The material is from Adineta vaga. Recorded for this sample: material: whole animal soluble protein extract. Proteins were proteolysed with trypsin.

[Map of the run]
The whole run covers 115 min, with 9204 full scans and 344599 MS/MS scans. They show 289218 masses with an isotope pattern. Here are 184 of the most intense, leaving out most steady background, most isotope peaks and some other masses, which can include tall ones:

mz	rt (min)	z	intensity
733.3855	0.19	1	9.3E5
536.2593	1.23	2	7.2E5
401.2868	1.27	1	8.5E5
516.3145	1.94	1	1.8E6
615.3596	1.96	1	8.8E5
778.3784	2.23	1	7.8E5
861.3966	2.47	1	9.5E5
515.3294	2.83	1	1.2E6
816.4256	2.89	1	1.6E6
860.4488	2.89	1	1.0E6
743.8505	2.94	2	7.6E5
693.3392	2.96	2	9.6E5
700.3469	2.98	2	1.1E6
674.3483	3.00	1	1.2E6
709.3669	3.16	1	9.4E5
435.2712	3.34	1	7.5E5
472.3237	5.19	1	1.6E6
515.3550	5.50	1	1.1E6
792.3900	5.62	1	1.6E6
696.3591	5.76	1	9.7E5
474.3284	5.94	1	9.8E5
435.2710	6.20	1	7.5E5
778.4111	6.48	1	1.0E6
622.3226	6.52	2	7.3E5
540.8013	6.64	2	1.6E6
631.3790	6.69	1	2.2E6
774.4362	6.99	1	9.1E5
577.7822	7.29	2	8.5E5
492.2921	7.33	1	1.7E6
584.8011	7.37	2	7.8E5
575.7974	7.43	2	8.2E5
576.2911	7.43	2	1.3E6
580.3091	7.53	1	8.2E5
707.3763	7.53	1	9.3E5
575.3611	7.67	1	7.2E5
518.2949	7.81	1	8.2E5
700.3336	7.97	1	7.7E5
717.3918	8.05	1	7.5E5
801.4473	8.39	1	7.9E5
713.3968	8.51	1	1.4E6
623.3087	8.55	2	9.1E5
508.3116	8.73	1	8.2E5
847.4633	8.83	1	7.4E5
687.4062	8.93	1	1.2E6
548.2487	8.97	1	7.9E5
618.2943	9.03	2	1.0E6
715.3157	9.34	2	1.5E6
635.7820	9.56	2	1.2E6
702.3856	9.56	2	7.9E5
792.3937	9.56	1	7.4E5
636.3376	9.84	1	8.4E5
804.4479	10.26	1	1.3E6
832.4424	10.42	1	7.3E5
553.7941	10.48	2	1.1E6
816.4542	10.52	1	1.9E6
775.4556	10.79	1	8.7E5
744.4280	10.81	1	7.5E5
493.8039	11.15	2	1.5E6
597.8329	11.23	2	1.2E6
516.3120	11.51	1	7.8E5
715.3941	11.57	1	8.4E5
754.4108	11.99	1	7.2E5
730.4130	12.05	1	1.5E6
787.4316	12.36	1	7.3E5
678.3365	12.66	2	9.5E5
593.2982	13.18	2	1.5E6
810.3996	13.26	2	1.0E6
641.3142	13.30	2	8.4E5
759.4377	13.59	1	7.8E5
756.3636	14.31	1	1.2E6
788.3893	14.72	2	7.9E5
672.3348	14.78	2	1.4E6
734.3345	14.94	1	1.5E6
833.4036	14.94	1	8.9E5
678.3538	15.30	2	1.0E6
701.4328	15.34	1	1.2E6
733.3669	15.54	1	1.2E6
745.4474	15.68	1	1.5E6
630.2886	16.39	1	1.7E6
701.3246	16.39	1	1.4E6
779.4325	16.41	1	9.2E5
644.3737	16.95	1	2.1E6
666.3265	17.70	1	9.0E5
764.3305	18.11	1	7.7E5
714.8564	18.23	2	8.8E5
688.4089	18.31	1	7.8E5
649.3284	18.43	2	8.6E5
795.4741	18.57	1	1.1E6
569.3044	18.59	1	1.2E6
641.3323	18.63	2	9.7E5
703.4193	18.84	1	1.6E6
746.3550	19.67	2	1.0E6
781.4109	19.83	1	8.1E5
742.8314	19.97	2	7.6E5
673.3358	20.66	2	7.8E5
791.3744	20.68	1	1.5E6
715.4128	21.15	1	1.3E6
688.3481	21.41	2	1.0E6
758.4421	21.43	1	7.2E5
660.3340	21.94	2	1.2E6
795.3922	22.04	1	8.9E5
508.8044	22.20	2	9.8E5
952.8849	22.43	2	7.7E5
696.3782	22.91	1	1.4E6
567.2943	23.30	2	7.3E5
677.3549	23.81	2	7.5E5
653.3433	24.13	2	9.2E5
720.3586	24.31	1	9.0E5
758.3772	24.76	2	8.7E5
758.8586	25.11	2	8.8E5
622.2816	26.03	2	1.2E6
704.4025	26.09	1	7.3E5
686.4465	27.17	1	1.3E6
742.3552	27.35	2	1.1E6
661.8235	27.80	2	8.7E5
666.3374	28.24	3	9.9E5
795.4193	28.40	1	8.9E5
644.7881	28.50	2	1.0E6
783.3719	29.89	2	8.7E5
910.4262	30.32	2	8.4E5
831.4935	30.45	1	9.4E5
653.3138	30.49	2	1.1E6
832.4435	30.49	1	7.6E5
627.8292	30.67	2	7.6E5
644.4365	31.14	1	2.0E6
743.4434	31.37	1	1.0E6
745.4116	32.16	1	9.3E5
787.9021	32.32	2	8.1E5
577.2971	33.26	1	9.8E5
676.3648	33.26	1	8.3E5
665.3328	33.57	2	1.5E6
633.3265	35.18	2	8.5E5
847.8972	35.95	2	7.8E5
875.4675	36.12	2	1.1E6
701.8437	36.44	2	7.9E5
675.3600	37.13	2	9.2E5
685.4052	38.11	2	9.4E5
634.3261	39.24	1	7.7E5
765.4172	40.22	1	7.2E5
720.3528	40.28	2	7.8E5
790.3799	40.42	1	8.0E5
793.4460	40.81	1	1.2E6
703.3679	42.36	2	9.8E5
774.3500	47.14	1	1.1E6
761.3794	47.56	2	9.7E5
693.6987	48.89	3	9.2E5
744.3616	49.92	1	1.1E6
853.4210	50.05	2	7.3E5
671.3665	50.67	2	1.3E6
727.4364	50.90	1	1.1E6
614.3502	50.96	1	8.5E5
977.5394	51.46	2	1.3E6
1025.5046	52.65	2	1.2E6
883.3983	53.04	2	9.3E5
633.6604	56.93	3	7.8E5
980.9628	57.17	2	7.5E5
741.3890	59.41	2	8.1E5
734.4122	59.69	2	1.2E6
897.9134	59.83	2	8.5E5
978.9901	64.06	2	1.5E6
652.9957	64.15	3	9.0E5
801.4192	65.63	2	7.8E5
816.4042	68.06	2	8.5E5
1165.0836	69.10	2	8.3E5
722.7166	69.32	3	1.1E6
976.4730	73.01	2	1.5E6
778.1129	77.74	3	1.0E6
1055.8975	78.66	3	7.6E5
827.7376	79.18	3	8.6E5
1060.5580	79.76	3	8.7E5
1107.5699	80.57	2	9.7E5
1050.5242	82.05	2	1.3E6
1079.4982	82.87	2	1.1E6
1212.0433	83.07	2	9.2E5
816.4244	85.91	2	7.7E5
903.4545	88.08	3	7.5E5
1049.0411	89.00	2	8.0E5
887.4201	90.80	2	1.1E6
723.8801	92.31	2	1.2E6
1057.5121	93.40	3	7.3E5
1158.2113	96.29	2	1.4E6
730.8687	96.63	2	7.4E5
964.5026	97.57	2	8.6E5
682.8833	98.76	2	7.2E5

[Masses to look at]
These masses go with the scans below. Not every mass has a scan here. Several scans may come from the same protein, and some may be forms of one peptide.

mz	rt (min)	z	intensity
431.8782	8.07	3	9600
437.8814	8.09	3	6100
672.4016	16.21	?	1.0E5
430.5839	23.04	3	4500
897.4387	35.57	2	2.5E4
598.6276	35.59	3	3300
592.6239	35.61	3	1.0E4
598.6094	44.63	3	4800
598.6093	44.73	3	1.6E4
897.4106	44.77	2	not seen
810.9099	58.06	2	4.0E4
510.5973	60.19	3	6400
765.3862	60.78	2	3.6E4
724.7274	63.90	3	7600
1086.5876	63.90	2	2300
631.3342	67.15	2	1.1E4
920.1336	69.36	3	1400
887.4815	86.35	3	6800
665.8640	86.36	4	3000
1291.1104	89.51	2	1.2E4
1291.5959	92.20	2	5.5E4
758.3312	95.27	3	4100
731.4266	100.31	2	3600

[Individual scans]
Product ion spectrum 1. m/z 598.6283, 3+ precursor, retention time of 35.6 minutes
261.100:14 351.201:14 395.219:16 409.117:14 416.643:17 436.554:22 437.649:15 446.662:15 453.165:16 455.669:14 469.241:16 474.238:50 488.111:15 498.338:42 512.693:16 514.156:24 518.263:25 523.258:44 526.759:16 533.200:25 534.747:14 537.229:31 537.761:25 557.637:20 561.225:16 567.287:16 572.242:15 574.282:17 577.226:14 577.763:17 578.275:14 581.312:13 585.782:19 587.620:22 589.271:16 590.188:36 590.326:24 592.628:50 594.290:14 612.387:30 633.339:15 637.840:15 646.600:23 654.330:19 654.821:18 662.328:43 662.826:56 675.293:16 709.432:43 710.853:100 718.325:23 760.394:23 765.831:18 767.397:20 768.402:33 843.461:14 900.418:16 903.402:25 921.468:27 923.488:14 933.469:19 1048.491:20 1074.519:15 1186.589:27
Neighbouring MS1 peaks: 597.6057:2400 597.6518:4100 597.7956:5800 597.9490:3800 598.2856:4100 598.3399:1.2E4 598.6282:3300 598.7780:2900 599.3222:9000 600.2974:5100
Plausible peptides:
1. EMLPHIGITQHC[Carbamidomethyl]ETK [0.90]
From: a variant or close relative of DNA-directed RNA polymerase subunit beta (BJG266_LOCUS27788, A0A814AAW6, Adineta steineri)
Peak identities: 537.23 -> y4 | 903.40 -> y7 | 1186.59 -> y10 | 662.33 -> y11²⁺ | 710.85 -> y12²⁺ | 474.24 -> y12³⁺ | 767.40 -> y13²⁺ | 592.63 -> p-H2O³⁺ | 662.83 -> y11²⁺ 13C

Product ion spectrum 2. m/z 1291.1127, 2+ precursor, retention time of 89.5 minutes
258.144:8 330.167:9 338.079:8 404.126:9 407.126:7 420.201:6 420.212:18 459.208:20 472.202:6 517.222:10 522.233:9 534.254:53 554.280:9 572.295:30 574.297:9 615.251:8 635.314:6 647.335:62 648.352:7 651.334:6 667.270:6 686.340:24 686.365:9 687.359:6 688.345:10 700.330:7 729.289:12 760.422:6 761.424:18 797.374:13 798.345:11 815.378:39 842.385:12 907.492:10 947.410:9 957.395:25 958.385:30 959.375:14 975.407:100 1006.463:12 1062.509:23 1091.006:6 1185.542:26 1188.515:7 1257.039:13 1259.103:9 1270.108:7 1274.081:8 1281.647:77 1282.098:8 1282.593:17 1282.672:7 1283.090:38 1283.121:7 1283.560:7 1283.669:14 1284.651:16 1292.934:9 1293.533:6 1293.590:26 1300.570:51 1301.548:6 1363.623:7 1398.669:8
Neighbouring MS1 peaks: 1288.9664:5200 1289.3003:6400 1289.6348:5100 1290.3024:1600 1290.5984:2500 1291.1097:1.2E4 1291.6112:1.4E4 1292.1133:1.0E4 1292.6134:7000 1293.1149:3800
Plausible peptides:
1. DLTELNEC[Carbamidomethyl]PLDPGGYFIINGSEK [0.99]
From: DNA-directed RNA polymerase subunit beta (BJG266_LOCUS27788, A0A814AAW6, Adineta steineri)
Peak identities: 420.21 -> y4 | 534.25 -> y5 | 647.34 -> y6 | 760.42 -> y7 | 907.49 -> y8 | 1281.65 -> y12 | 330.17 -> b3 | 459.21 -> b4 | 572.30 -> b5 | 686.34 -> b6 | 815.38 -> b7 | 975.41 -> b8 | 1185.54 -> b10 | 1300.57 -> b11 | 258.14 -> y2-H2O | 517.22 -> y5-NH3 | 554.28 -> b5-H2O | 797.37 -> b7-H2O | 798.35 -> b7-NH3 | 957.40 -> b8-H2O | 958.39 -> b8-NH3 | 1283.56 -> b11-NH3 | 947.41 -> a8 | 1282.10 -> p-H2O²⁺ | 1282.59 -> p-NH3²⁺ | 404.13 -> int(NEC[Carbamidomethyl]) | 522.23 -> int(PGGYF) | 1283.09 -> p-NH3²⁺ 13C

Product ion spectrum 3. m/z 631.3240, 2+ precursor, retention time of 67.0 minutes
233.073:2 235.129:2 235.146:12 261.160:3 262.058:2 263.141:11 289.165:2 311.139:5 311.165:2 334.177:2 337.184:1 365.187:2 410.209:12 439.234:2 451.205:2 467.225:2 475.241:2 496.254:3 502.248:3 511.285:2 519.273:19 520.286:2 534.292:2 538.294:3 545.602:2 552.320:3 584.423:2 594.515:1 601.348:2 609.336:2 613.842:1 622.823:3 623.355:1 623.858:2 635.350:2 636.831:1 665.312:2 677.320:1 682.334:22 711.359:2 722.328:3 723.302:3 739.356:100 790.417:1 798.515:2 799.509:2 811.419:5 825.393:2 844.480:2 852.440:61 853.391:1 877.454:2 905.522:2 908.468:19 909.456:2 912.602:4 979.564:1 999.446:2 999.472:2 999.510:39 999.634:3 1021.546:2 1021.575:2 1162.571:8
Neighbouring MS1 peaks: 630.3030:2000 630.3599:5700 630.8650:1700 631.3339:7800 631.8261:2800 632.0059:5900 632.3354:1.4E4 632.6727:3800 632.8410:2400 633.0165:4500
Plausible peptides:
1. VYFLGYMVNR [0.99]
From: DNA-directed RNA polymerase subunit beta (BJG266_LOCUS27788, A0A814AAW6, Adineta steineri)
Peak identities: 289.17 -> y2 | 519.27 -> y4 | 682.33 -> y5 | 739.36 -> y6 | 852.44 -> y7 | 999.51 -> y8 | 1162.57 -> y9 | 263.14 -> b2 | 410.21 -> b3 | 502.25 -> y4-NH3 | 665.31 -> y5-NH3 | 722.33 -> y6-NH3 | 235.15 -> a2 | 261.16 -> int(FL) | 311.14 -> int(YF) | 334.18 -> int(LGY) | 451.21 -> int(GYMV)

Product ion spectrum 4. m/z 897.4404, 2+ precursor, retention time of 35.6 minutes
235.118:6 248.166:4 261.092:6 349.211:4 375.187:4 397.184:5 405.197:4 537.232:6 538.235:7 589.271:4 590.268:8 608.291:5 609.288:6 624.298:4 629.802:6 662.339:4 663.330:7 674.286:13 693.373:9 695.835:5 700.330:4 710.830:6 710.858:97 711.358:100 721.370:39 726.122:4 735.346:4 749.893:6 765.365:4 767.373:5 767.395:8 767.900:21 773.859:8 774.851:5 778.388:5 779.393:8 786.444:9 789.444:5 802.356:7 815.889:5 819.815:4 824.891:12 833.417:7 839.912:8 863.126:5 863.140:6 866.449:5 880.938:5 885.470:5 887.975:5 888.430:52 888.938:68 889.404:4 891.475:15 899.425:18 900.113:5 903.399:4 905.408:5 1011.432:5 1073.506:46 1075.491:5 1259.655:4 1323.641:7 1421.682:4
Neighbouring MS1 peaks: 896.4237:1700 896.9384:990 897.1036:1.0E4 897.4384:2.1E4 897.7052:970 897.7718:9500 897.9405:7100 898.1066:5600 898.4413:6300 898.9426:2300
Same neutral mass as scan 1, in a different charge state and at about the same time. The peaks in common include that scan's y4, y7, y11²⁺, y12²⁺ and y13²⁺.
Plausible peptides:
1. EMLPHIGITQHC[Carbamidomethyl]ETK [0.99]
From: a variant or close relative of DNA-directed RNA polymerase subunit beta (BJG266_LOCUS27788, A0A814AAW6, Adineta steineri)
Peak identities: 537.23 -> y4 | 674.29 -> y5 | 802.36 -> y6 | 903.40 -> y7 | 1073.51 -> y9 | 1323.64 -> y11 | 662.34 -> y11²⁺ | 710.86 -> y12²⁺ | 767.40 -> y13²⁺ | 261.09 -> b2 | 608.29 -> b5 | 721.37 -> b6 | 778.39 -> b7 | 891.48 -> b8 | 773.86 -> b13²⁺ | 590.27 -> b5-H2O | 700.33 -> b12-H2O²⁺ | 693.37 -> a6 | 888.43 -> p-H2O²⁺ | 888.94 -> p-NH3²⁺ | 235.12 -> int(PH) | 711.36 -> y12²⁺ 13C

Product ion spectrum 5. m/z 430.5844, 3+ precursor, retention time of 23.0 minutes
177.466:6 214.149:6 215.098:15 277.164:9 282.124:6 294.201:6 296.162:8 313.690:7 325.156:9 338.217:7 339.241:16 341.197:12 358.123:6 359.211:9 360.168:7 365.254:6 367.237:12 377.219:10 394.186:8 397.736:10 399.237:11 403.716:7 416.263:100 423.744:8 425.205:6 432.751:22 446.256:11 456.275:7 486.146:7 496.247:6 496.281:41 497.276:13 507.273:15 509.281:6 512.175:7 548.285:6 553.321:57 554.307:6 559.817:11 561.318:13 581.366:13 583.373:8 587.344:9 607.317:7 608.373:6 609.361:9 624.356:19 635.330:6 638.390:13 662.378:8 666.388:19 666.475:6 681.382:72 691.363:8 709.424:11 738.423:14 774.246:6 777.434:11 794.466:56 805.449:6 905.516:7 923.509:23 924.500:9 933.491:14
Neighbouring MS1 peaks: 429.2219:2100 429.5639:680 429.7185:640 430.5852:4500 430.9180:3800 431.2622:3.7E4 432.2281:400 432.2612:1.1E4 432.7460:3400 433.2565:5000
Plausible peptides: not identified

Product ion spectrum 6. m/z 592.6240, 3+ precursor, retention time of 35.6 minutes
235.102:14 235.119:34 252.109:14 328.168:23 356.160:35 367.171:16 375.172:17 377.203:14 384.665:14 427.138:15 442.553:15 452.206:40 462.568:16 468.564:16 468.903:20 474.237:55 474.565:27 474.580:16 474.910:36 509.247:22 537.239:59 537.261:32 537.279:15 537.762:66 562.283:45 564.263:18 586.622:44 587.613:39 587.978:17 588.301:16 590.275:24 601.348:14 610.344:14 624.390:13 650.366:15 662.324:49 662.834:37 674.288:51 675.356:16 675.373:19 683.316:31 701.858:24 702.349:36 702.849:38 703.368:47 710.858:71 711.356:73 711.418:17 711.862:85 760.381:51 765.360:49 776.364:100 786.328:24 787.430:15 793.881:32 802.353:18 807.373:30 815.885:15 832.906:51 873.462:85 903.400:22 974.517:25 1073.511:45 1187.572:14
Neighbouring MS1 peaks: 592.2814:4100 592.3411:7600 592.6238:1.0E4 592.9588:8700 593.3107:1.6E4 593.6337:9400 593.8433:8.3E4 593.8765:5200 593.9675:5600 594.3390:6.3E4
Relative to scan 1, the neutral mass is about 18.01 Da lighter. The peaks in common include scan 1's y4, y7, y11²⁺, y12²⁺ and y12³⁺.
Plausible peptides:
1. [Glu->pyro-Glu]-EMLPHIGITQHC[Carbamidomethyl]ETK [0.85]
2. something unlisted [0.15]
From: a variant or close relative of DNA-directed RNA polymerase subunit beta (BJG266_LOCUS27788, A0A814AAW6, Adineta steineri)
Peak identities: 377.20 -> y3 | 537.24 -> y4 | 674.29 -> y5 | 802.35 -> y6 | 903.40 -> y7 | 452.21 -> y7²⁺ | 1073.51 -> y9 | 537.26 -> y9²⁺ | 662.32 -> y11²⁺ | 710.86 -> y12²⁺ | 474.24 -> y12³⁺ | 832.91 -> y14²⁺ | 356.16 -> b3 | 590.28 -> b5 | 703.37 -> b6 | 760.38 -> b7 | 873.46 -> b8 | 974.52 -> b9 | 701.86 -> y12-H2O²⁺ | 702.35 -> y12-NH3²⁺ | 328.17 -> a3 | 562.28 -> a5 | 586.62 -> p-H2O³⁺ | 235.12 -> int(PH) | 367.17 -> int(TQH) | 427.14 -> int(HC[Carbamidomethyl]E) | 702.85 -> y12-NH3²⁺ 13C | 711.36 -> y12²⁺ 13C | 711.86 -> y12²⁺ 13C2

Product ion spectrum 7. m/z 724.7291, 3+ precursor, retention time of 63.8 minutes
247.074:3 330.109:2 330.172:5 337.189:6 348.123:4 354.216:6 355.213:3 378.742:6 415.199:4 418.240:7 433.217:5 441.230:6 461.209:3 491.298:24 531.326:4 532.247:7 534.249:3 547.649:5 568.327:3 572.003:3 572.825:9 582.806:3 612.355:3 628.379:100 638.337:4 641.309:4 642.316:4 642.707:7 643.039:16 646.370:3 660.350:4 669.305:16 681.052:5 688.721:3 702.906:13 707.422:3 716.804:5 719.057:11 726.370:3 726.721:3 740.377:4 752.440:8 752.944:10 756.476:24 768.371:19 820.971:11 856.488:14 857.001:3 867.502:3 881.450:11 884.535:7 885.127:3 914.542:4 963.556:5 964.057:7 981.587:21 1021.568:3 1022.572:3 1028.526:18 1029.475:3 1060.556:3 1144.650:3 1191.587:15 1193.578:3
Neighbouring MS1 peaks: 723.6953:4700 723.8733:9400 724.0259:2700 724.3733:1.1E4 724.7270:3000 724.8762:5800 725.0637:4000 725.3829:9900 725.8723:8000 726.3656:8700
Plausible peptides:
1. MDTLAHVLFYPQKPLAATR [0.99]
From: a variant or close relative of DNA-directed RNA polymerase subunit beta (BJG266_LOCUS27788, A0A814AAW6, Adineta steineri)
Peak identities: 418.24 -> y4 | 531.33 -> y5 | 628.38 -> y6 | 756.48 -> y7 | 378.74 -> y7²⁺ | 884.54 -> y8 | 981.59 -> y9 | 491.30 -> y9²⁺ | 1144.65 -> y10 | 572.83 -> y10²⁺ | 646.37 -> y11²⁺ | 702.91 -> y12²⁺ | 752.44 -> y13²⁺ | 820.97 -> y14²⁺ | 856.49 -> y15²⁺ | 963.56 -> y17²⁺ | 642.71 -> y17³⁺ | 681.05 -> y18³⁺ | 247.07 -> b2 | 348.12 -> b3 | 461.21 -> b4 | 532.25 -> b5 | 669.31 -> b6 | 768.37 -> b7 | 881.45 -> b8 | 441.23 -> b8²⁺ | 1028.53 -> b9 | 1191.59 -> b10 | 867.50 -> y8-NH3 | 330.11 -> b3-H2O | 641.31 -> a6 | 740.38 -> a7 | 719.06 -> p-NH3³⁺ | 354.22 -> int(PQK) | 752.94 -> y13²⁺ 13C | 964.06 -> y17²⁺ 13C

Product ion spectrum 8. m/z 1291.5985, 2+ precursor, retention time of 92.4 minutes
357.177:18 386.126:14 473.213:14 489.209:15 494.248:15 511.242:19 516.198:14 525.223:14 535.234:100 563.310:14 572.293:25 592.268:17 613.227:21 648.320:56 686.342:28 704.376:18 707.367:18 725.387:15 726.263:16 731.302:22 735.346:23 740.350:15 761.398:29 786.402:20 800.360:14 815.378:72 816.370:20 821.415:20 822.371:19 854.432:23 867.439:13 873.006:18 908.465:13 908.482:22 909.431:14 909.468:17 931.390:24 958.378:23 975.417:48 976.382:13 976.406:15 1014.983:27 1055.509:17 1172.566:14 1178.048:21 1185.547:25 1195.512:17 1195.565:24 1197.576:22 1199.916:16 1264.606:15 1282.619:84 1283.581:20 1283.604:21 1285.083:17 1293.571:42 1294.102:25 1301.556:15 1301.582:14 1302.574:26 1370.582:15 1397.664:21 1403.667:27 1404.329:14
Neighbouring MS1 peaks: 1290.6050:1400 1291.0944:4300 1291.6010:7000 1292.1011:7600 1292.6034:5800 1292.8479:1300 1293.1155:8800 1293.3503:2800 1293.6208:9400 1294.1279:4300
Against scan 2, this peptide measures about 0.97 Da heavier. Recurring here: that scan's b5, b6, b7, b8 and b10. Moved by the same mass: that scan's y5 to 535.23, y6 to 648.32, y7 to 761.40, y8 to 908.47, y12 to 1282.62.
Plausible peptides:
1. DLTELNEC[Carbamidomethyl]PLDPGGYFIIN[Deamidated]GSEK [0.60]
2. something unlisted [0.40]
From: DNA-directed RNA polymerase subunit beta (BJG266_LOCUS27788, A0A814AAW6, Adineta steineri), if the peptide is right
Peak identities: 535.23 -> y5 | 648.32 -> y6 | 761.40 -> y7 | 908.47 -> y8 | 1282.62 -> y12 | 1397.66 -> y13 | 572.29 -> b5 | 686.34 -> b6 | 815.38 -> b7 | 975.42 -> b8 | 1185.55 -> b10 | 1264.61 -> y12-H2O | 958.38 -> b8-NH3 | 357.18 -> int(ELN)

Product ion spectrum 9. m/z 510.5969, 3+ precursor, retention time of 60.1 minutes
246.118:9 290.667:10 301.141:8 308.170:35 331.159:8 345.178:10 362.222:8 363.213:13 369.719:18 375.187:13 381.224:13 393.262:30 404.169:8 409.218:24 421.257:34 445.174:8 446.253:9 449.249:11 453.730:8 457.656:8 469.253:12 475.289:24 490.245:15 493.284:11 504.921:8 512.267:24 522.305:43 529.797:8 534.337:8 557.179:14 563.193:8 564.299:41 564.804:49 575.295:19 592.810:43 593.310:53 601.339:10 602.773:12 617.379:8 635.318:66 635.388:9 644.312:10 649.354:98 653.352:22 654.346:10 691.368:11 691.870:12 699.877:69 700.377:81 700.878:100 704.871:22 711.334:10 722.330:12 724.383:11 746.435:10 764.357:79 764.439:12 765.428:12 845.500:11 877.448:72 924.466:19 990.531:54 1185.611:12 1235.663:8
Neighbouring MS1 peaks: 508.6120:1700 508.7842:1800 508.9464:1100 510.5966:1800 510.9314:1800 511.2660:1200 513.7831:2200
Plausible peptides:
1. MTIGHLIEC[Carbamidomethyl]LQSK [0.99]
From: a variant or close relative of DNA-directed RNA polymerase subunit beta (BJG266_LOCUS27788, A0A814AAW6, Adineta steineri)
Peak identities: 475.29 -> y4 | 635.32 -> y5 | 764.36 -> y6 | 877.45 -> y7 | 990.53 -> y8 | 564.30 -> y9²⁺ | 592.81 -> y10²⁺ | 649.35 -> y11²⁺ | 699.88 -> y12²⁺ | 653.35 -> b6 | 345.18 -> y3-NH3 | 691.37 -> y12-NH3²⁺ | 504.92 -> p-NH3³⁺ | 308.17 -> int(IGH) | 409.22 -> int(TIGH) | 421.26 -> int(IGHL) | 564.80 -> y9²⁺ 13C | 593.31 -> y10²⁺ 13C | 691.87 -> y12-NH3²⁺ 13C | 700.38 -> y12²⁺ 13C | 700.88 -> y12²⁺ 13C2

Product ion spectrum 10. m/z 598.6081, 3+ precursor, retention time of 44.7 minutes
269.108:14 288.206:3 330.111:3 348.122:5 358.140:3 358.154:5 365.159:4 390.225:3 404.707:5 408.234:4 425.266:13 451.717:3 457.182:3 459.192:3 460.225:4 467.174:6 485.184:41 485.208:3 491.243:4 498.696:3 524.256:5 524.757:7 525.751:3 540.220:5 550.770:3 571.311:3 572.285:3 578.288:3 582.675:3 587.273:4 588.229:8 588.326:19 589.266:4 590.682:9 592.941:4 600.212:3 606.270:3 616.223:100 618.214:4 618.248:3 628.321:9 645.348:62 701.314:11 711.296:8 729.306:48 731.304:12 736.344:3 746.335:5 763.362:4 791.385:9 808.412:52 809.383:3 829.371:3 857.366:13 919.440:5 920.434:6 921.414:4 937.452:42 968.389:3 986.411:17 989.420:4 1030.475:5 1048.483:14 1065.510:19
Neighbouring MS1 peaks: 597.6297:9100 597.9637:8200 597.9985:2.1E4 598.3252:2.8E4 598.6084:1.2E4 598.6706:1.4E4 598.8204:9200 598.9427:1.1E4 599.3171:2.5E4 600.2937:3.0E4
Plausible peptides: no confident match

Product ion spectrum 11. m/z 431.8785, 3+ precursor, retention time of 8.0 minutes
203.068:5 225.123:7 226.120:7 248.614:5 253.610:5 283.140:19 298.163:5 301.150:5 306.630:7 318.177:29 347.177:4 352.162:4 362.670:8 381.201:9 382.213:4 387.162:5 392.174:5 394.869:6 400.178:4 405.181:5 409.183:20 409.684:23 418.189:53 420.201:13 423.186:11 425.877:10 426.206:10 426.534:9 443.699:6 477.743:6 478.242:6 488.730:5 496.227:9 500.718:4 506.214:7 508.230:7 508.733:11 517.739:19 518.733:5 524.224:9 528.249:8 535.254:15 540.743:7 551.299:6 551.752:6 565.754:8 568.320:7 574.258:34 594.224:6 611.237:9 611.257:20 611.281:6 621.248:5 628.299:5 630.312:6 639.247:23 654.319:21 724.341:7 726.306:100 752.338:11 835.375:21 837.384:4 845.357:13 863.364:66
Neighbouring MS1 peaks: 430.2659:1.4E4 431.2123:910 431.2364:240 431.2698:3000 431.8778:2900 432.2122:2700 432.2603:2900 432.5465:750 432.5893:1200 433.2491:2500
Plausible peptides:
1. [Glu->pyro-Glu]-ELDDRDHLGNK [0.75]
2. something unlisted [0.25]
From: DNA-directed RNA polymerase subunit beta (BJG266_LOCUS27788, A0A814AAW6, Adineta steineri), if the peptide is right
Peak identities: 318.18 -> y3 | 568.32 -> y5 | 477.74 -> y8²⁺ | 535.25 -> y9²⁺ | 394.87 -> y10³⁺ | 225.12 -> b2 | 611.28 -> b5 | 726.31 -> b6 | 863.36 -> b7 | 488.73 -> b8²⁺ | 574.26 -> b10²⁺ | 301.15 -> y3-NH3 | 551.30 -> y5-NH3 | 845.36 -> b7-H2O | 423.19 -> b7-H2O²⁺ | 508.23 -> b9-H2O²⁺ | 565.75 -> b10-NH3²⁺ | 835.38 -> a7 | 425.88 -> p-H2O³⁺ | 426.21 -> p-NH3³⁺ | 387.16 -> int(DDR) | 524.22 -> int(DRDH) | 478.24 -> y8²⁺ 13C

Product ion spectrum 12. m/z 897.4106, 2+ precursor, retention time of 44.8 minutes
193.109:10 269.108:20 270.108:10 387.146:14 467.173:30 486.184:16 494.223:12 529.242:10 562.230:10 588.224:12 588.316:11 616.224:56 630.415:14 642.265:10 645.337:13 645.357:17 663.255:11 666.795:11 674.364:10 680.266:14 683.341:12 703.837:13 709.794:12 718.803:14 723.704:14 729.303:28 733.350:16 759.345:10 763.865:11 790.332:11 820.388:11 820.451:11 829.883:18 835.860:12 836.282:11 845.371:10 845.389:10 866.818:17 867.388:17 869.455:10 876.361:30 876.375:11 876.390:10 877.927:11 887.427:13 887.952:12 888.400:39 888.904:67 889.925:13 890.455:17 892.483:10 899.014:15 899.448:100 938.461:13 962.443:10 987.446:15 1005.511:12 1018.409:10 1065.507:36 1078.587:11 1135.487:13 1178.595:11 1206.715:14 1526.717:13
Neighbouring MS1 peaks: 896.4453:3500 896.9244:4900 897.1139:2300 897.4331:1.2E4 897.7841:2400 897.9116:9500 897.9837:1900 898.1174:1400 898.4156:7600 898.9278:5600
Plausible peptides:
1. HMSEMLNE[Methyl]YGYHLR [0.40]
2. something unlisted [0.60]
From: a variant or close relative of DNA-directed RNA polymerase subunit beta (BJG266_LOCUS27788, A0A814AAW6, Adineta steineri), if the peptide is right
Peak identities: 588.32 -> y4 | 645.34 -> y5 | 1065.51 -> y8 | 1178.60 -> y9 | 269.11 -> b2 | 616.22 -> b5 | 729.30 -> b6 | 467.17 -> b4-H2O | 588.22 -> a5 | 888.40 -> p-H2O²⁺ | 888.90 -> p-NH3²⁺

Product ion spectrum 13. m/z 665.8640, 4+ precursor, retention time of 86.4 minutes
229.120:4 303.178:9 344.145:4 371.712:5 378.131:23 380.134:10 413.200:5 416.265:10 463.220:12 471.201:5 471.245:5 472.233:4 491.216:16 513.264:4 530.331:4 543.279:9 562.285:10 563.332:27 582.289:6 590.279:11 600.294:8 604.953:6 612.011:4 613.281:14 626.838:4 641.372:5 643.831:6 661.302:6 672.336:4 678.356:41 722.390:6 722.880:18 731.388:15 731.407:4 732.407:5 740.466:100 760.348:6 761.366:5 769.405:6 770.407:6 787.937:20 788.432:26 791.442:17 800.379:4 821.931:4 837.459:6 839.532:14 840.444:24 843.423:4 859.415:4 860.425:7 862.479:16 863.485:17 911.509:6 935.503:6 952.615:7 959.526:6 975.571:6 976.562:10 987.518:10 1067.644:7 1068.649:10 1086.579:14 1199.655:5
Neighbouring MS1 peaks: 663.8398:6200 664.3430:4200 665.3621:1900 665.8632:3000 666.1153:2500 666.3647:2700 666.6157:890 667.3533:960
Plausible peptides:
1. VKPSLDEAFVIQDDKLALDFIGAR [0.99]
From: a variant or close relative of DNA-directed RNA polymerase subunit beta (BJG266_LOCUS27788, A0A814AAW6, Adineta steineri)
Peak identities: 303.18 -> y3 | 416.27 -> y4 | 563.33 -> y5 | 678.36 -> y6 | 791.44 -> y7 | 862.48 -> y8 | 975.57 -> y9 | 731.39 -> y13²⁺ | 787.94 -> y14²⁺ | 837.46 -> y15²⁺ | 769.41 -> b7 | 840.44 -> b8 | 987.52 -> b9 | 1086.58 -> b10 | 1199.66 -> b11 | 935.50 -> b17²⁺ | 722.39 -> y13-H2O²⁺ | 722.88 -> y13-NH3²⁺ | 959.53 -> a9 | 413.20 -> int(PSLD) | 613.28 -> int(PSLDEA) | 788.43 -> y14²⁺ 13C | 863.49 -> y8 13C

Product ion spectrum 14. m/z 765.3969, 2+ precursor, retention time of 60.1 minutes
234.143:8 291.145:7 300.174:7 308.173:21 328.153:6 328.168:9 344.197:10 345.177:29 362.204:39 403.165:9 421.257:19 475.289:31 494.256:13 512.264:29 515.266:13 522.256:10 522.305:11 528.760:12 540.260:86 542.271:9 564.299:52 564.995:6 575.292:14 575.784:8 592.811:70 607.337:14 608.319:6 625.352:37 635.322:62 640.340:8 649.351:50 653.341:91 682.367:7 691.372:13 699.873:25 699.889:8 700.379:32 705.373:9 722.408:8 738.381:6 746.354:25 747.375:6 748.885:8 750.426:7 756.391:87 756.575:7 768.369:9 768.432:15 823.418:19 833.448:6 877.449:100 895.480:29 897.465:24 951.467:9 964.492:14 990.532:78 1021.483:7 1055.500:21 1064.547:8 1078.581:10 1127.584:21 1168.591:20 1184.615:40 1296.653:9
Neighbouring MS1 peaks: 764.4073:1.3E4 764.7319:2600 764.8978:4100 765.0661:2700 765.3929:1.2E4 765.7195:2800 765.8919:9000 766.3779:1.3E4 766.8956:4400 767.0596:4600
Same neutral mass as scan 9, in a different charge state and at about the same time. The peaks in common include scan 9's y4, y5, y7, y8, y9²⁺, y10²⁺, y11²⁺ and y12²⁺.
Plausible peptides:
1. MTIGHLIEC[Carbamidomethyl]LQSK [0.99]
From: a variant or close relative of DNA-directed RNA polymerase subunit beta (BJG266_LOCUS27788, A0A814AAW6, Adineta steineri)
Peak identities: 234.14 -> y2 | 362.20 -> y3 | 475.29 -> y4 | 635.32 -> y5 | 877.45 -> y7 | 990.53 -> y8 | 1127.58 -> y9 | 564.30 -> y9²⁺ | 1184.62 -> y10 | 592.81 -> y10²⁺ | 649.35 -> y11²⁺ | 699.87 -> y12²⁺ | 540.26 -> b5 | 653.34 -> b6 | 895.48 -> b8 | 1055.50 -> b9 | 1168.59 -> b10 | 1296.65 -> b11 | 344.20 -> y3-H2O | 345.18 -> y3-NH3 | 746.35 -> y6-H2O | 640.34 -> y11-H2O²⁺ | 691.37 -> y12-NH3²⁺ | 328.17 -> b3-H2O | 522.26 -> b5-H2O | 575.78 -> b10-H2O²⁺ | 512.26 -> a5 | 625.35 -> a6 | 756.39 -> p-H2O²⁺ | 308.17 -> int(IGH) | 403.17 -> int(IEC[Carbamidomethyl]) | 421.26 -> int(IGHL) | 700.38 -> y12²⁺ 13C

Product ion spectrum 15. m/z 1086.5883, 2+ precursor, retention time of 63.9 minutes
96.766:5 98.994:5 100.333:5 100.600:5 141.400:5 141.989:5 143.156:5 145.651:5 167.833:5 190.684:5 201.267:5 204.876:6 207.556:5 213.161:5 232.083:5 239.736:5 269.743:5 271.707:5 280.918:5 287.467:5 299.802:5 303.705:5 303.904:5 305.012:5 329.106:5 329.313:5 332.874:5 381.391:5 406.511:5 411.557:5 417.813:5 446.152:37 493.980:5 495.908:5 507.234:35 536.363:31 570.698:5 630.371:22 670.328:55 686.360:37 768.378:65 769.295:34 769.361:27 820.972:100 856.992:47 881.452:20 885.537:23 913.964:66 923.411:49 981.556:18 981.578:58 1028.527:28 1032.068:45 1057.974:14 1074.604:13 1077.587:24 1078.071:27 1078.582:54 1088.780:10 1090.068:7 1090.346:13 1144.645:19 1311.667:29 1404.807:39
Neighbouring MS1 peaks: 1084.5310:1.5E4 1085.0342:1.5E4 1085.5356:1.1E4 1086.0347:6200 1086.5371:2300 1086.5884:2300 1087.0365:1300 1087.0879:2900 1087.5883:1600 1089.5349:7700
Same neutral mass as scan 7, in a different charge state and at about the same time. Shared peaks include scan 7's b7, b8, b9, y9, y10 and y14²⁺.
Plausible peptides:
1. MDTLAHVLFYPQKPLAATR [0.90]
From: a variant or close relative of DNA-directed RNA polymerase subunit beta (BJG266_LOCUS27788, A0A814AAW6, Adineta steineri)
Peak identities: 981.58 -> y9 | 1144.65 -> y10 | 1404.81 -> y12 | 820.97 -> y14²⁺ | 768.38 -> b7 | 881.45 -> b8 | 1028.53 -> b9 | 1077.59 -> p-H2O²⁺ | 1078.07 -> p-NH3²⁺ | 1078.58 -> p-NH3²⁺ 13C

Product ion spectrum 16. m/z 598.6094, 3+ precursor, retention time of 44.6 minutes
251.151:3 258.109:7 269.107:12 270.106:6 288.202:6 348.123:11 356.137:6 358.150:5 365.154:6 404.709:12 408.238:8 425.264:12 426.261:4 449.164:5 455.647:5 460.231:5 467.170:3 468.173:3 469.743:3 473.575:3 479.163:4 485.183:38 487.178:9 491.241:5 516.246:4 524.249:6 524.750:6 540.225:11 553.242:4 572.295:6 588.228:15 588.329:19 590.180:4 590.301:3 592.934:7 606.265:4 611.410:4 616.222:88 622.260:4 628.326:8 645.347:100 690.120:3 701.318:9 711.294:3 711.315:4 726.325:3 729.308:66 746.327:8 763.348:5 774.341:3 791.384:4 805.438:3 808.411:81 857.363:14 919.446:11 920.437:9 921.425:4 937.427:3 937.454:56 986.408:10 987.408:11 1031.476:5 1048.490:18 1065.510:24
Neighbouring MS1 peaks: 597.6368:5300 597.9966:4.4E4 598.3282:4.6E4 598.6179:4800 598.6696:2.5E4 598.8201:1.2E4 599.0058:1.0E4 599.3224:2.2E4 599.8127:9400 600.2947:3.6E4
Plausible peptides: not identified

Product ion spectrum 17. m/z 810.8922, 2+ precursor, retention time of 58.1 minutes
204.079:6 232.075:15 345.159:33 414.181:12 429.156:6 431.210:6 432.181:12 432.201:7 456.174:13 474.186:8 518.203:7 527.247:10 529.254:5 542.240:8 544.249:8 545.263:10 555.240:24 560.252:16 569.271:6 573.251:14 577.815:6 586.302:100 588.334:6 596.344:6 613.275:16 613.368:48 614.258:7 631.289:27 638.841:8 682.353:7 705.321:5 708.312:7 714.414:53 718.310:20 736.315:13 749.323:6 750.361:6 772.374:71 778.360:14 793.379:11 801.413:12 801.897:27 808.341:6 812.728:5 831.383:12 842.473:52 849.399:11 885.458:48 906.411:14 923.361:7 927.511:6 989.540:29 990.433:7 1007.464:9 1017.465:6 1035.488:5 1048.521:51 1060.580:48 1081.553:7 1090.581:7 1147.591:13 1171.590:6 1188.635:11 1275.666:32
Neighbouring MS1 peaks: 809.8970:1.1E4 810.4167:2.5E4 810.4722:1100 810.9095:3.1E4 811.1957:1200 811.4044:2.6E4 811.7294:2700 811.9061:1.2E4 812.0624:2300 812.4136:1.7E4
Plausible peptides:
1. ADEGTVYLWPNEAR [0.90]
From: DNA-directed RNA polymerase subunit beta (BJG266_LOCUS27788, A0A814AAW6, Adineta steineri)
Peak identities: 772.37 -> y6 | 885.46 -> y7 | 1048.52 -> y8 | 1147.59 -> y9 | 474.19 -> b5 | 573.25 -> b6 | 736.32 -> b7 | 849.40 -> b8 | 1035.49 -> b9 | 569.27 -> y5-NH3 | 456.17 -> b5-H2O | 555.24 -> b6-H2O | 718.31 -> b7-H2O | 831.38 -> b8-H2O | 1017.47 -> b9-H2O
Likely also present: C[Carbamidomethyl]AISQAFQTPEVIR/2 at m/z 810.42, with 232.08 -> b2 | 345.16 -> b3 | 560.25 -> b5 | 613.37 -> y5 | 631.29 -> b6 | 714.41 -> y6 | 778.36 -> b7 | 842.47 -> y7 | 906.41 -> b8 | 989.54 -> y8 | 1007.46 -> b9 | 1060.58 -> y9 | 1188.64 -> y10 | 1275.67 -> y11

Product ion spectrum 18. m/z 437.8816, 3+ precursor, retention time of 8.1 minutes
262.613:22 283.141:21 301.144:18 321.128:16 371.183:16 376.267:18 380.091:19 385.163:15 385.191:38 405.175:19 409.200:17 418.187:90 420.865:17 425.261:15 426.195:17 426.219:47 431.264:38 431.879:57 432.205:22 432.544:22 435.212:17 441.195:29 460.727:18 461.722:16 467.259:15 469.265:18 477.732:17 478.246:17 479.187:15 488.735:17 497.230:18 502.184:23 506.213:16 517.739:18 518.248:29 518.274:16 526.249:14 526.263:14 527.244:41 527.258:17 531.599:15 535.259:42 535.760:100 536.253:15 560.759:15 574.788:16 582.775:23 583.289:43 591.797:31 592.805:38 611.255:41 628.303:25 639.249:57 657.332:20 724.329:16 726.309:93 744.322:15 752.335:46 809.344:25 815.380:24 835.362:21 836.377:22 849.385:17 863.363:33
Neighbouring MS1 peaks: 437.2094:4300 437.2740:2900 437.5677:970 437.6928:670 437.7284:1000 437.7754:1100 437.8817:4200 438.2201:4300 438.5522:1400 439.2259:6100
Plausible peptides:
1. ELDDRDHLGNK [0.80]
2. something unlisted [0.20]
From: DNA-directed RNA polymerase subunit beta (BJG266_LOCUS27788, A0A814AAW6, Adineta steineri), if the peptide is right
Peak identities: 431.26 -> y4 | 535.26 -> y9²⁺ | 591.80 -> y10²⁺ | 744.32 -> b6 | 441.20 -> b7²⁺ | 526.25 -> b9²⁺ | 583.29 -> y10-NH3²⁺ | 726.31 -> b6-H2O | 863.36 -> b7-H2O | 488.74 -> b8-H2O²⁺ | 517.74 -> b9-NH3²⁺ | 431.88 -> p-H2O³⁺ | 432.21 -> p-NH3³⁺ | 409.20 -> int(RDH)

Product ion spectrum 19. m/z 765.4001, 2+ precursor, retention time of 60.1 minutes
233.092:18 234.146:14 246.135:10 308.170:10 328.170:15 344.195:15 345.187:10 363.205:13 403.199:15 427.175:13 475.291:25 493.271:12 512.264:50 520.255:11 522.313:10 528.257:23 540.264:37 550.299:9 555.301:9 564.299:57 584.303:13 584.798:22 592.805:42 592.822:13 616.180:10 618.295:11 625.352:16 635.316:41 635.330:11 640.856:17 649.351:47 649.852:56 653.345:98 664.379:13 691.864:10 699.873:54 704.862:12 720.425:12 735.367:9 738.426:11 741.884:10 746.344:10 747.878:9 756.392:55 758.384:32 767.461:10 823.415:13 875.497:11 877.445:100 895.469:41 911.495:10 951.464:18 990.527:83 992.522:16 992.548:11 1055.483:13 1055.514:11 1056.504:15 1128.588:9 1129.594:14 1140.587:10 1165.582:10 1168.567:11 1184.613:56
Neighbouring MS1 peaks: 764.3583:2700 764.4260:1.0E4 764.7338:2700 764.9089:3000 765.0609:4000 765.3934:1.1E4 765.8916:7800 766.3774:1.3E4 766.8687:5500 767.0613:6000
The same precursor as scan 14 and at about the same time. Shared peaks include scan 14's y5, y7, y8, y9²⁺, y10, y10²⁺, y11²⁺ and y12²⁺.
Plausible peptides:
1. MTIGHLIEC[Carbamidomethyl]LQSK [0.99]
From: a variant or close relative of DNA-directed RNA polymerase subunit beta (BJG266_LOCUS27788, A0A814AAW6, Adineta steineri)
Peak identities: 234.15 -> y2 | 475.29 -> y4 | 635.32 -> y5 | 877.45 -> y7 | 990.53 -> y8 | 564.30 -> y9²⁺ | 1184.61 -> y10 | 592.81 -> y10²⁺ | 649.35 -> y11²⁺ | 699.87 -> y12²⁺ | 233.09 -> b2 | 403.20 -> b4 | 540.26 -> b5 | 653.35 -> b6 | 895.47 -> b8 | 1055.51 -> b9 | 528.26 -> b9²⁺ | 1168.57 -> b10 | 584.80 -> b10²⁺ | 344.20 -> y3-H2O | 618.30 -> y5-NH3 | 746.34 -> y6-H2O | 555.30 -> y9-H2O²⁺ | 584.30 -> y10-NH3²⁺ | 328.17 -> b3-H2O | 635.33 -> b6-H2O | 512.26 -> a5 | 625.35 -> a6 | 1140.59 -> a10 | 756.39 -> p-H2O²⁺ | 308.17 -> int(IGH) | 649.85 -> y11²⁺ 13C

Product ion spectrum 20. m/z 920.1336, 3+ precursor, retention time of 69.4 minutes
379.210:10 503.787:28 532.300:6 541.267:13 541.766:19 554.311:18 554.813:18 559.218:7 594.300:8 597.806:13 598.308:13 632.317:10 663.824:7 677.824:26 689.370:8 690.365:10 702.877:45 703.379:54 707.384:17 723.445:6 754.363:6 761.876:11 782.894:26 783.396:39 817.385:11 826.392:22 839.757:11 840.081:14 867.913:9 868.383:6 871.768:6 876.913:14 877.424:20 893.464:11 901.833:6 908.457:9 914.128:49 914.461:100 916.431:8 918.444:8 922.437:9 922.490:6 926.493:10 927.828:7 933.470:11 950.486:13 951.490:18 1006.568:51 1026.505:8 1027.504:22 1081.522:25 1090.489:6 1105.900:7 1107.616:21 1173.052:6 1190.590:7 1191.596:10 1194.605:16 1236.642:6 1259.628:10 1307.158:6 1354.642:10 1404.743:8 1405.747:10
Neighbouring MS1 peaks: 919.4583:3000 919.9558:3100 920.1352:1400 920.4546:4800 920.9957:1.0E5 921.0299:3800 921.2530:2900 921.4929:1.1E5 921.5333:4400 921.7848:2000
Plausible peptides:
1. QLHNTLWGMIC[Carbamidomethyl]PAETPEGHAVGLVK [0.99]
From: DNA-directed RNA polymerase subunit beta (BJG266_LOCUS27788, A0A814AAW6, Adineta steineri)
Peak identities: 723.45 -> y7 | 1006.57 -> y10 | 503.79 -> y10²⁺ | 1107.62 -> y11 | 554.31 -> y11²⁺ | 1404.74 -> y14 | 702.88 -> y14²⁺ | 782.89 -> y15²⁺ | 933.47 -> y18²⁺ | 1026.51 -> y19²⁺ | 1190.59 -> y22²⁺ | 839.76 -> y23³⁺ | 379.21 -> b3 | 594.30 -> b5 | 707.38 -> b6 | 893.46 -> b7 | 950.49 -> b8 | 1081.52 -> b9 | 541.27 -> b9²⁺ | 1194.61 -> b10 | 597.81 -> b10²⁺ | 1354.64 -> b11 | 677.82 -> b11²⁺ | 761.88 -> b13²⁺ | 826.39 -> b14²⁺ | 876.91 -> b15²⁺ | 1307.16 -> y24-NH3²⁺ | 689.37 -> b6-H2O | 690.37 -> b6-NH3 | 817.39 -> b14-H2O²⁺ | 867.91 -> b15-H2O²⁺ | 916.43 -> b16-H2O²⁺ | 922.49 -> a8 | 914.13 -> p-H2O³⁺ | 914.46 -> p-NH3³⁺ | 554.81 -> y11²⁺ 13C | 598.31 -> b10²⁺ 13C | 703.38 -> y14²⁺ 13C | 783.40 -> y15²⁺ 13C | 1405.75 -> y14 13C

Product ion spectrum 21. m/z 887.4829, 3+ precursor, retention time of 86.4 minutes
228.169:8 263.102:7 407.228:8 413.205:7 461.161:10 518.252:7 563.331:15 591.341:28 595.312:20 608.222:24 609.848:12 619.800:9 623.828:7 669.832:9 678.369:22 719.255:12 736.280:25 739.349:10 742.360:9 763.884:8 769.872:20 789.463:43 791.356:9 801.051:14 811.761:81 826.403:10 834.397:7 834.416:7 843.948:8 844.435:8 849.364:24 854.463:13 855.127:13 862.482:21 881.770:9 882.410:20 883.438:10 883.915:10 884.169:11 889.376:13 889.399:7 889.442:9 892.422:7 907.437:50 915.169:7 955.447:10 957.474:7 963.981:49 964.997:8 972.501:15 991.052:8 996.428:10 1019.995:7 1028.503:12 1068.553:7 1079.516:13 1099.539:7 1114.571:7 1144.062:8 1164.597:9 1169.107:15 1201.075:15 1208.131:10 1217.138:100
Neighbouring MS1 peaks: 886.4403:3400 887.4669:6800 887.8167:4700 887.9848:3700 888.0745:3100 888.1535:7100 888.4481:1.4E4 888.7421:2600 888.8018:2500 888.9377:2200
Plausible peptides:
1. VKPSLDEAFVIQDDKLALDFIGAR [0.90]
From: a variant or close relative of DNA-directed RNA polymerase subunit beta (BJG266_LOCUS27788, A0A814AAW6, Adineta steineri)
Peak identities: 563.33 -> y5 | 862.48 -> y8 | 609.85 -> y11²⁺ | 1068.55 -> y19²⁺ | 1217.14 -> y22²⁺ | 811.76 -> y22³⁺ | 854.46 -> y23³⁺ | 228.17 -> b2 | 1208.13 -> b22²⁺ | 591.34 -> b11-H2O²⁺ | 1114.57 -> b20-NH3²⁺ | 413.21 -> int(PSLD)

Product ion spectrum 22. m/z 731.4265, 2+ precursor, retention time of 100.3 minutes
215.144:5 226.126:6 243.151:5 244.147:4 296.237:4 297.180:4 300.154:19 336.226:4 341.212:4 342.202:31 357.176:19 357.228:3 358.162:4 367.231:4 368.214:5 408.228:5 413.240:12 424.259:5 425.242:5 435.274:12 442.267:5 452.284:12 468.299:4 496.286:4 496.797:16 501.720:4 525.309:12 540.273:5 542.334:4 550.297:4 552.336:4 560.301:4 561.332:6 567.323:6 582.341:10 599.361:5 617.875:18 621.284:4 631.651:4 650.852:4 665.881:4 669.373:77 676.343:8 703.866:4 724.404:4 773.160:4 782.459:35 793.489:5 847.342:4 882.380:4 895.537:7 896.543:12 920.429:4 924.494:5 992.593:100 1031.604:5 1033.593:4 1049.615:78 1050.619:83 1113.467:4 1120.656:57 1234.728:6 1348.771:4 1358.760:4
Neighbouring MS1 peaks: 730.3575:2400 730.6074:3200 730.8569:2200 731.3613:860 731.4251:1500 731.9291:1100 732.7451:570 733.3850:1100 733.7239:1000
Plausible peptides:
1. LDLAGPLLSFLFR [0.99]
From: DNA-directed RNA polymerase subunit beta (BJG266_LOCUS27788, A0A814AAW6, Adineta steineri)
Peak identities: 435.27 -> y3 | 582.34 -> y4 | 669.37 -> y5 | 782.46 -> y6 | 895.54 -> y7 | 992.59 -> y8 | 496.80 -> y8²⁺ | 1049.62 -> y9 | 525.31 -> y9²⁺ | 1120.66 -> y10 | 1348.77 -> y12 | 342.20 -> b3 | 413.24 -> b4 | 567.32 -> b6 | 793.49 -> b8 | 1031.60 -> y9-H2O | 665.88 -> y12-H2O²⁺ | 300.15 -> int(DLA) | 357.18 -> int(DLAG) | 408.23 -> int(FLF) | 1050.62 -> y9 13C

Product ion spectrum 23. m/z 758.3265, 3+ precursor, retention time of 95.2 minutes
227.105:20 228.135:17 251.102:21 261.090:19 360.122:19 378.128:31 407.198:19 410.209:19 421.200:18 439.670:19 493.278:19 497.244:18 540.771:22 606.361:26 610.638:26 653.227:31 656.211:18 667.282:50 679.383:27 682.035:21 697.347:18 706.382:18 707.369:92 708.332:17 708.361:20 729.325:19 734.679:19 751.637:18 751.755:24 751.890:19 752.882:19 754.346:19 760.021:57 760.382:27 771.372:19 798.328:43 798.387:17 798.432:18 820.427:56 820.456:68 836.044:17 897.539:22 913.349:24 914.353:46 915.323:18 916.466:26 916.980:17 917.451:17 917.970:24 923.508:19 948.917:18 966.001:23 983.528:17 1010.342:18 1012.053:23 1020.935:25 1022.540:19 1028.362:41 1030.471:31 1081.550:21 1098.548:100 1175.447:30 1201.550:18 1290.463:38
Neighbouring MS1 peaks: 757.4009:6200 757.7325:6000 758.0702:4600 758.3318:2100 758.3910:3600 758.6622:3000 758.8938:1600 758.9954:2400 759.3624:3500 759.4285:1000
Plausible peptides:
1. DVLEHIIYDFDDMEMMEK [0.90]
From: DNA-directed RNA polymerase subunit beta (BJG266_LOCUS27788, A0A814AAW6, Adineta steineri)
Peak identities: 407.20 -> y3 | 667.28 -> y5 | 798.33 -> y6 | 913.35 -> y7 | 1028.36 -> y8 | 1175.45 -> y9 | 1290.46 -> y10 | 707.37 -> b6 | 820.46 -> b7 | 983.53 -> b8 | 1098.55 -> b9 | 1020.94 -> y16-H2O²⁺ | 540.77 -> b9-H2O²⁺ | 729.33 -> b12-H2O²⁺ | 679.38 -> a6 | 378.13 -> int(DFD) | 493.28 -> int(LEHI)

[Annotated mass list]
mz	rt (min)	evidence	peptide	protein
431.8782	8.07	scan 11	[Glu->pyro-Glu]-ELDDRDHLGNK (uncertain)	DNA-directed RNA polymerase subunit beta (A0A814AAW6), if the peptide is right
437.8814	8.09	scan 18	ELDDRDHLGNK (uncertain)	DNA-directed RNA polymerase subunit beta (A0A814AAW6), if the peptide is right
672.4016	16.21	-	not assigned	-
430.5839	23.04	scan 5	not assigned	-
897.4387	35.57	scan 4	EMLPHIGITQHC[Carbamidomethyl]ETK	a variant or close relative of DNA-directed RNA polymerase subunit beta (A0A814AAW6)
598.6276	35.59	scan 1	EMLPHIGITQHC[Carbamidomethyl]ETK	a variant or close relative of DNA-directed RNA polymerase subunit beta (A0A814AAW6)
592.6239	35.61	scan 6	[Glu->pyro-Glu]-EMLPHIGITQHC[Carbamidomethyl]ETK	a variant or close relative of DNA-directed RNA polymerase subunit beta (A0A814AAW6)
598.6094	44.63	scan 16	not assigned	-
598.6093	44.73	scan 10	not assigned	-
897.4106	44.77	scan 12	HMSEMLNE[Methyl]YGYHLR (only a guess)	a variant or close relative of DNA-directed RNA polymerase subunit beta (A0A814AAW6), if the peptide is right
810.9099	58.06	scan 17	ADEGTVYLWPNEAR	DNA-directed RNA polymerase subunit beta (A0A814AAW6)
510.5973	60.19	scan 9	MTIGHLIEC[Carbamidomethyl]LQSK	a variant or close relative of DNA-directed RNA polymerase subunit beta (A0A814AAW6)
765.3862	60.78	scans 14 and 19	MTIGHLIEC[Carbamidomethyl]LQSK	a variant or close relative of DNA-directed RNA polymerase subunit beta (A0A814AAW6)
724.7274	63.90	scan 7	MDTLAHVLFYPQKPLAATR	a variant or close relative of DNA-directed RNA polymerase subunit beta (A0A814AAW6)
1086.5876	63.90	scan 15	MDTLAHVLFYPQKPLAATR	a variant or close relative of DNA-directed RNA polymerase subunit beta (A0A814AAW6)
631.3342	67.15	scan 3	VYFLGYMVNR	DNA-directed RNA polymerase subunit beta (A0A814AAW6)
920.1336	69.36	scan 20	QLHNTLWGMIC[Carbamidomethyl]PAETPEGHAVGLVK	DNA-directed RNA polymerase subunit beta (A0A814AAW6)
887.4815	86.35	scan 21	VKPSLDEAFVIQDDKLALDFIGAR	a variant or close relative of DNA-directed RNA polymerase subunit beta (A0A814AAW6)
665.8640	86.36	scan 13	VKPSLDEAFVIQDDKLALDFIGAR	a variant or close relative of DNA-directed RNA polymerase subunit beta (A0A814AAW6)
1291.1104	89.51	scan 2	DLTELNEC[Carbamidomethyl]PLDPGGYFIINGSEK	DNA-directed RNA polymerase subunit beta (A0A814AAW6)
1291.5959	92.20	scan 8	DLTELNEC[Carbamidomethyl]PLDPGGYFIIN[Deamidated]GSEK (uncertain)	DNA-directed RNA polymerase subunit beta (A0A814AAW6), if the peptide is right
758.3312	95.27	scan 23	DVLEHIIYDFDDMEMMEK	DNA-directed RNA polymerase subunit beta (A0A814AAW6)
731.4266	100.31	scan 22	LDLAGPLLSFLFR	DNA-directed RNA polymerase subunit beta (A0A814AAW6)

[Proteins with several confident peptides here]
- Scans 1, 2, 3, 4, 6, 7, 9, 13, 14, 15, 17, 19, 20, 21, 22 and 23: 10 peptides of DNA-directed RNA polymerase subunit beta (BJG266_LOCUS27788, A0A814AAW6, Adineta steineri) or of its close relatives. Scans 8, 11, 12 and 18 may belong here too.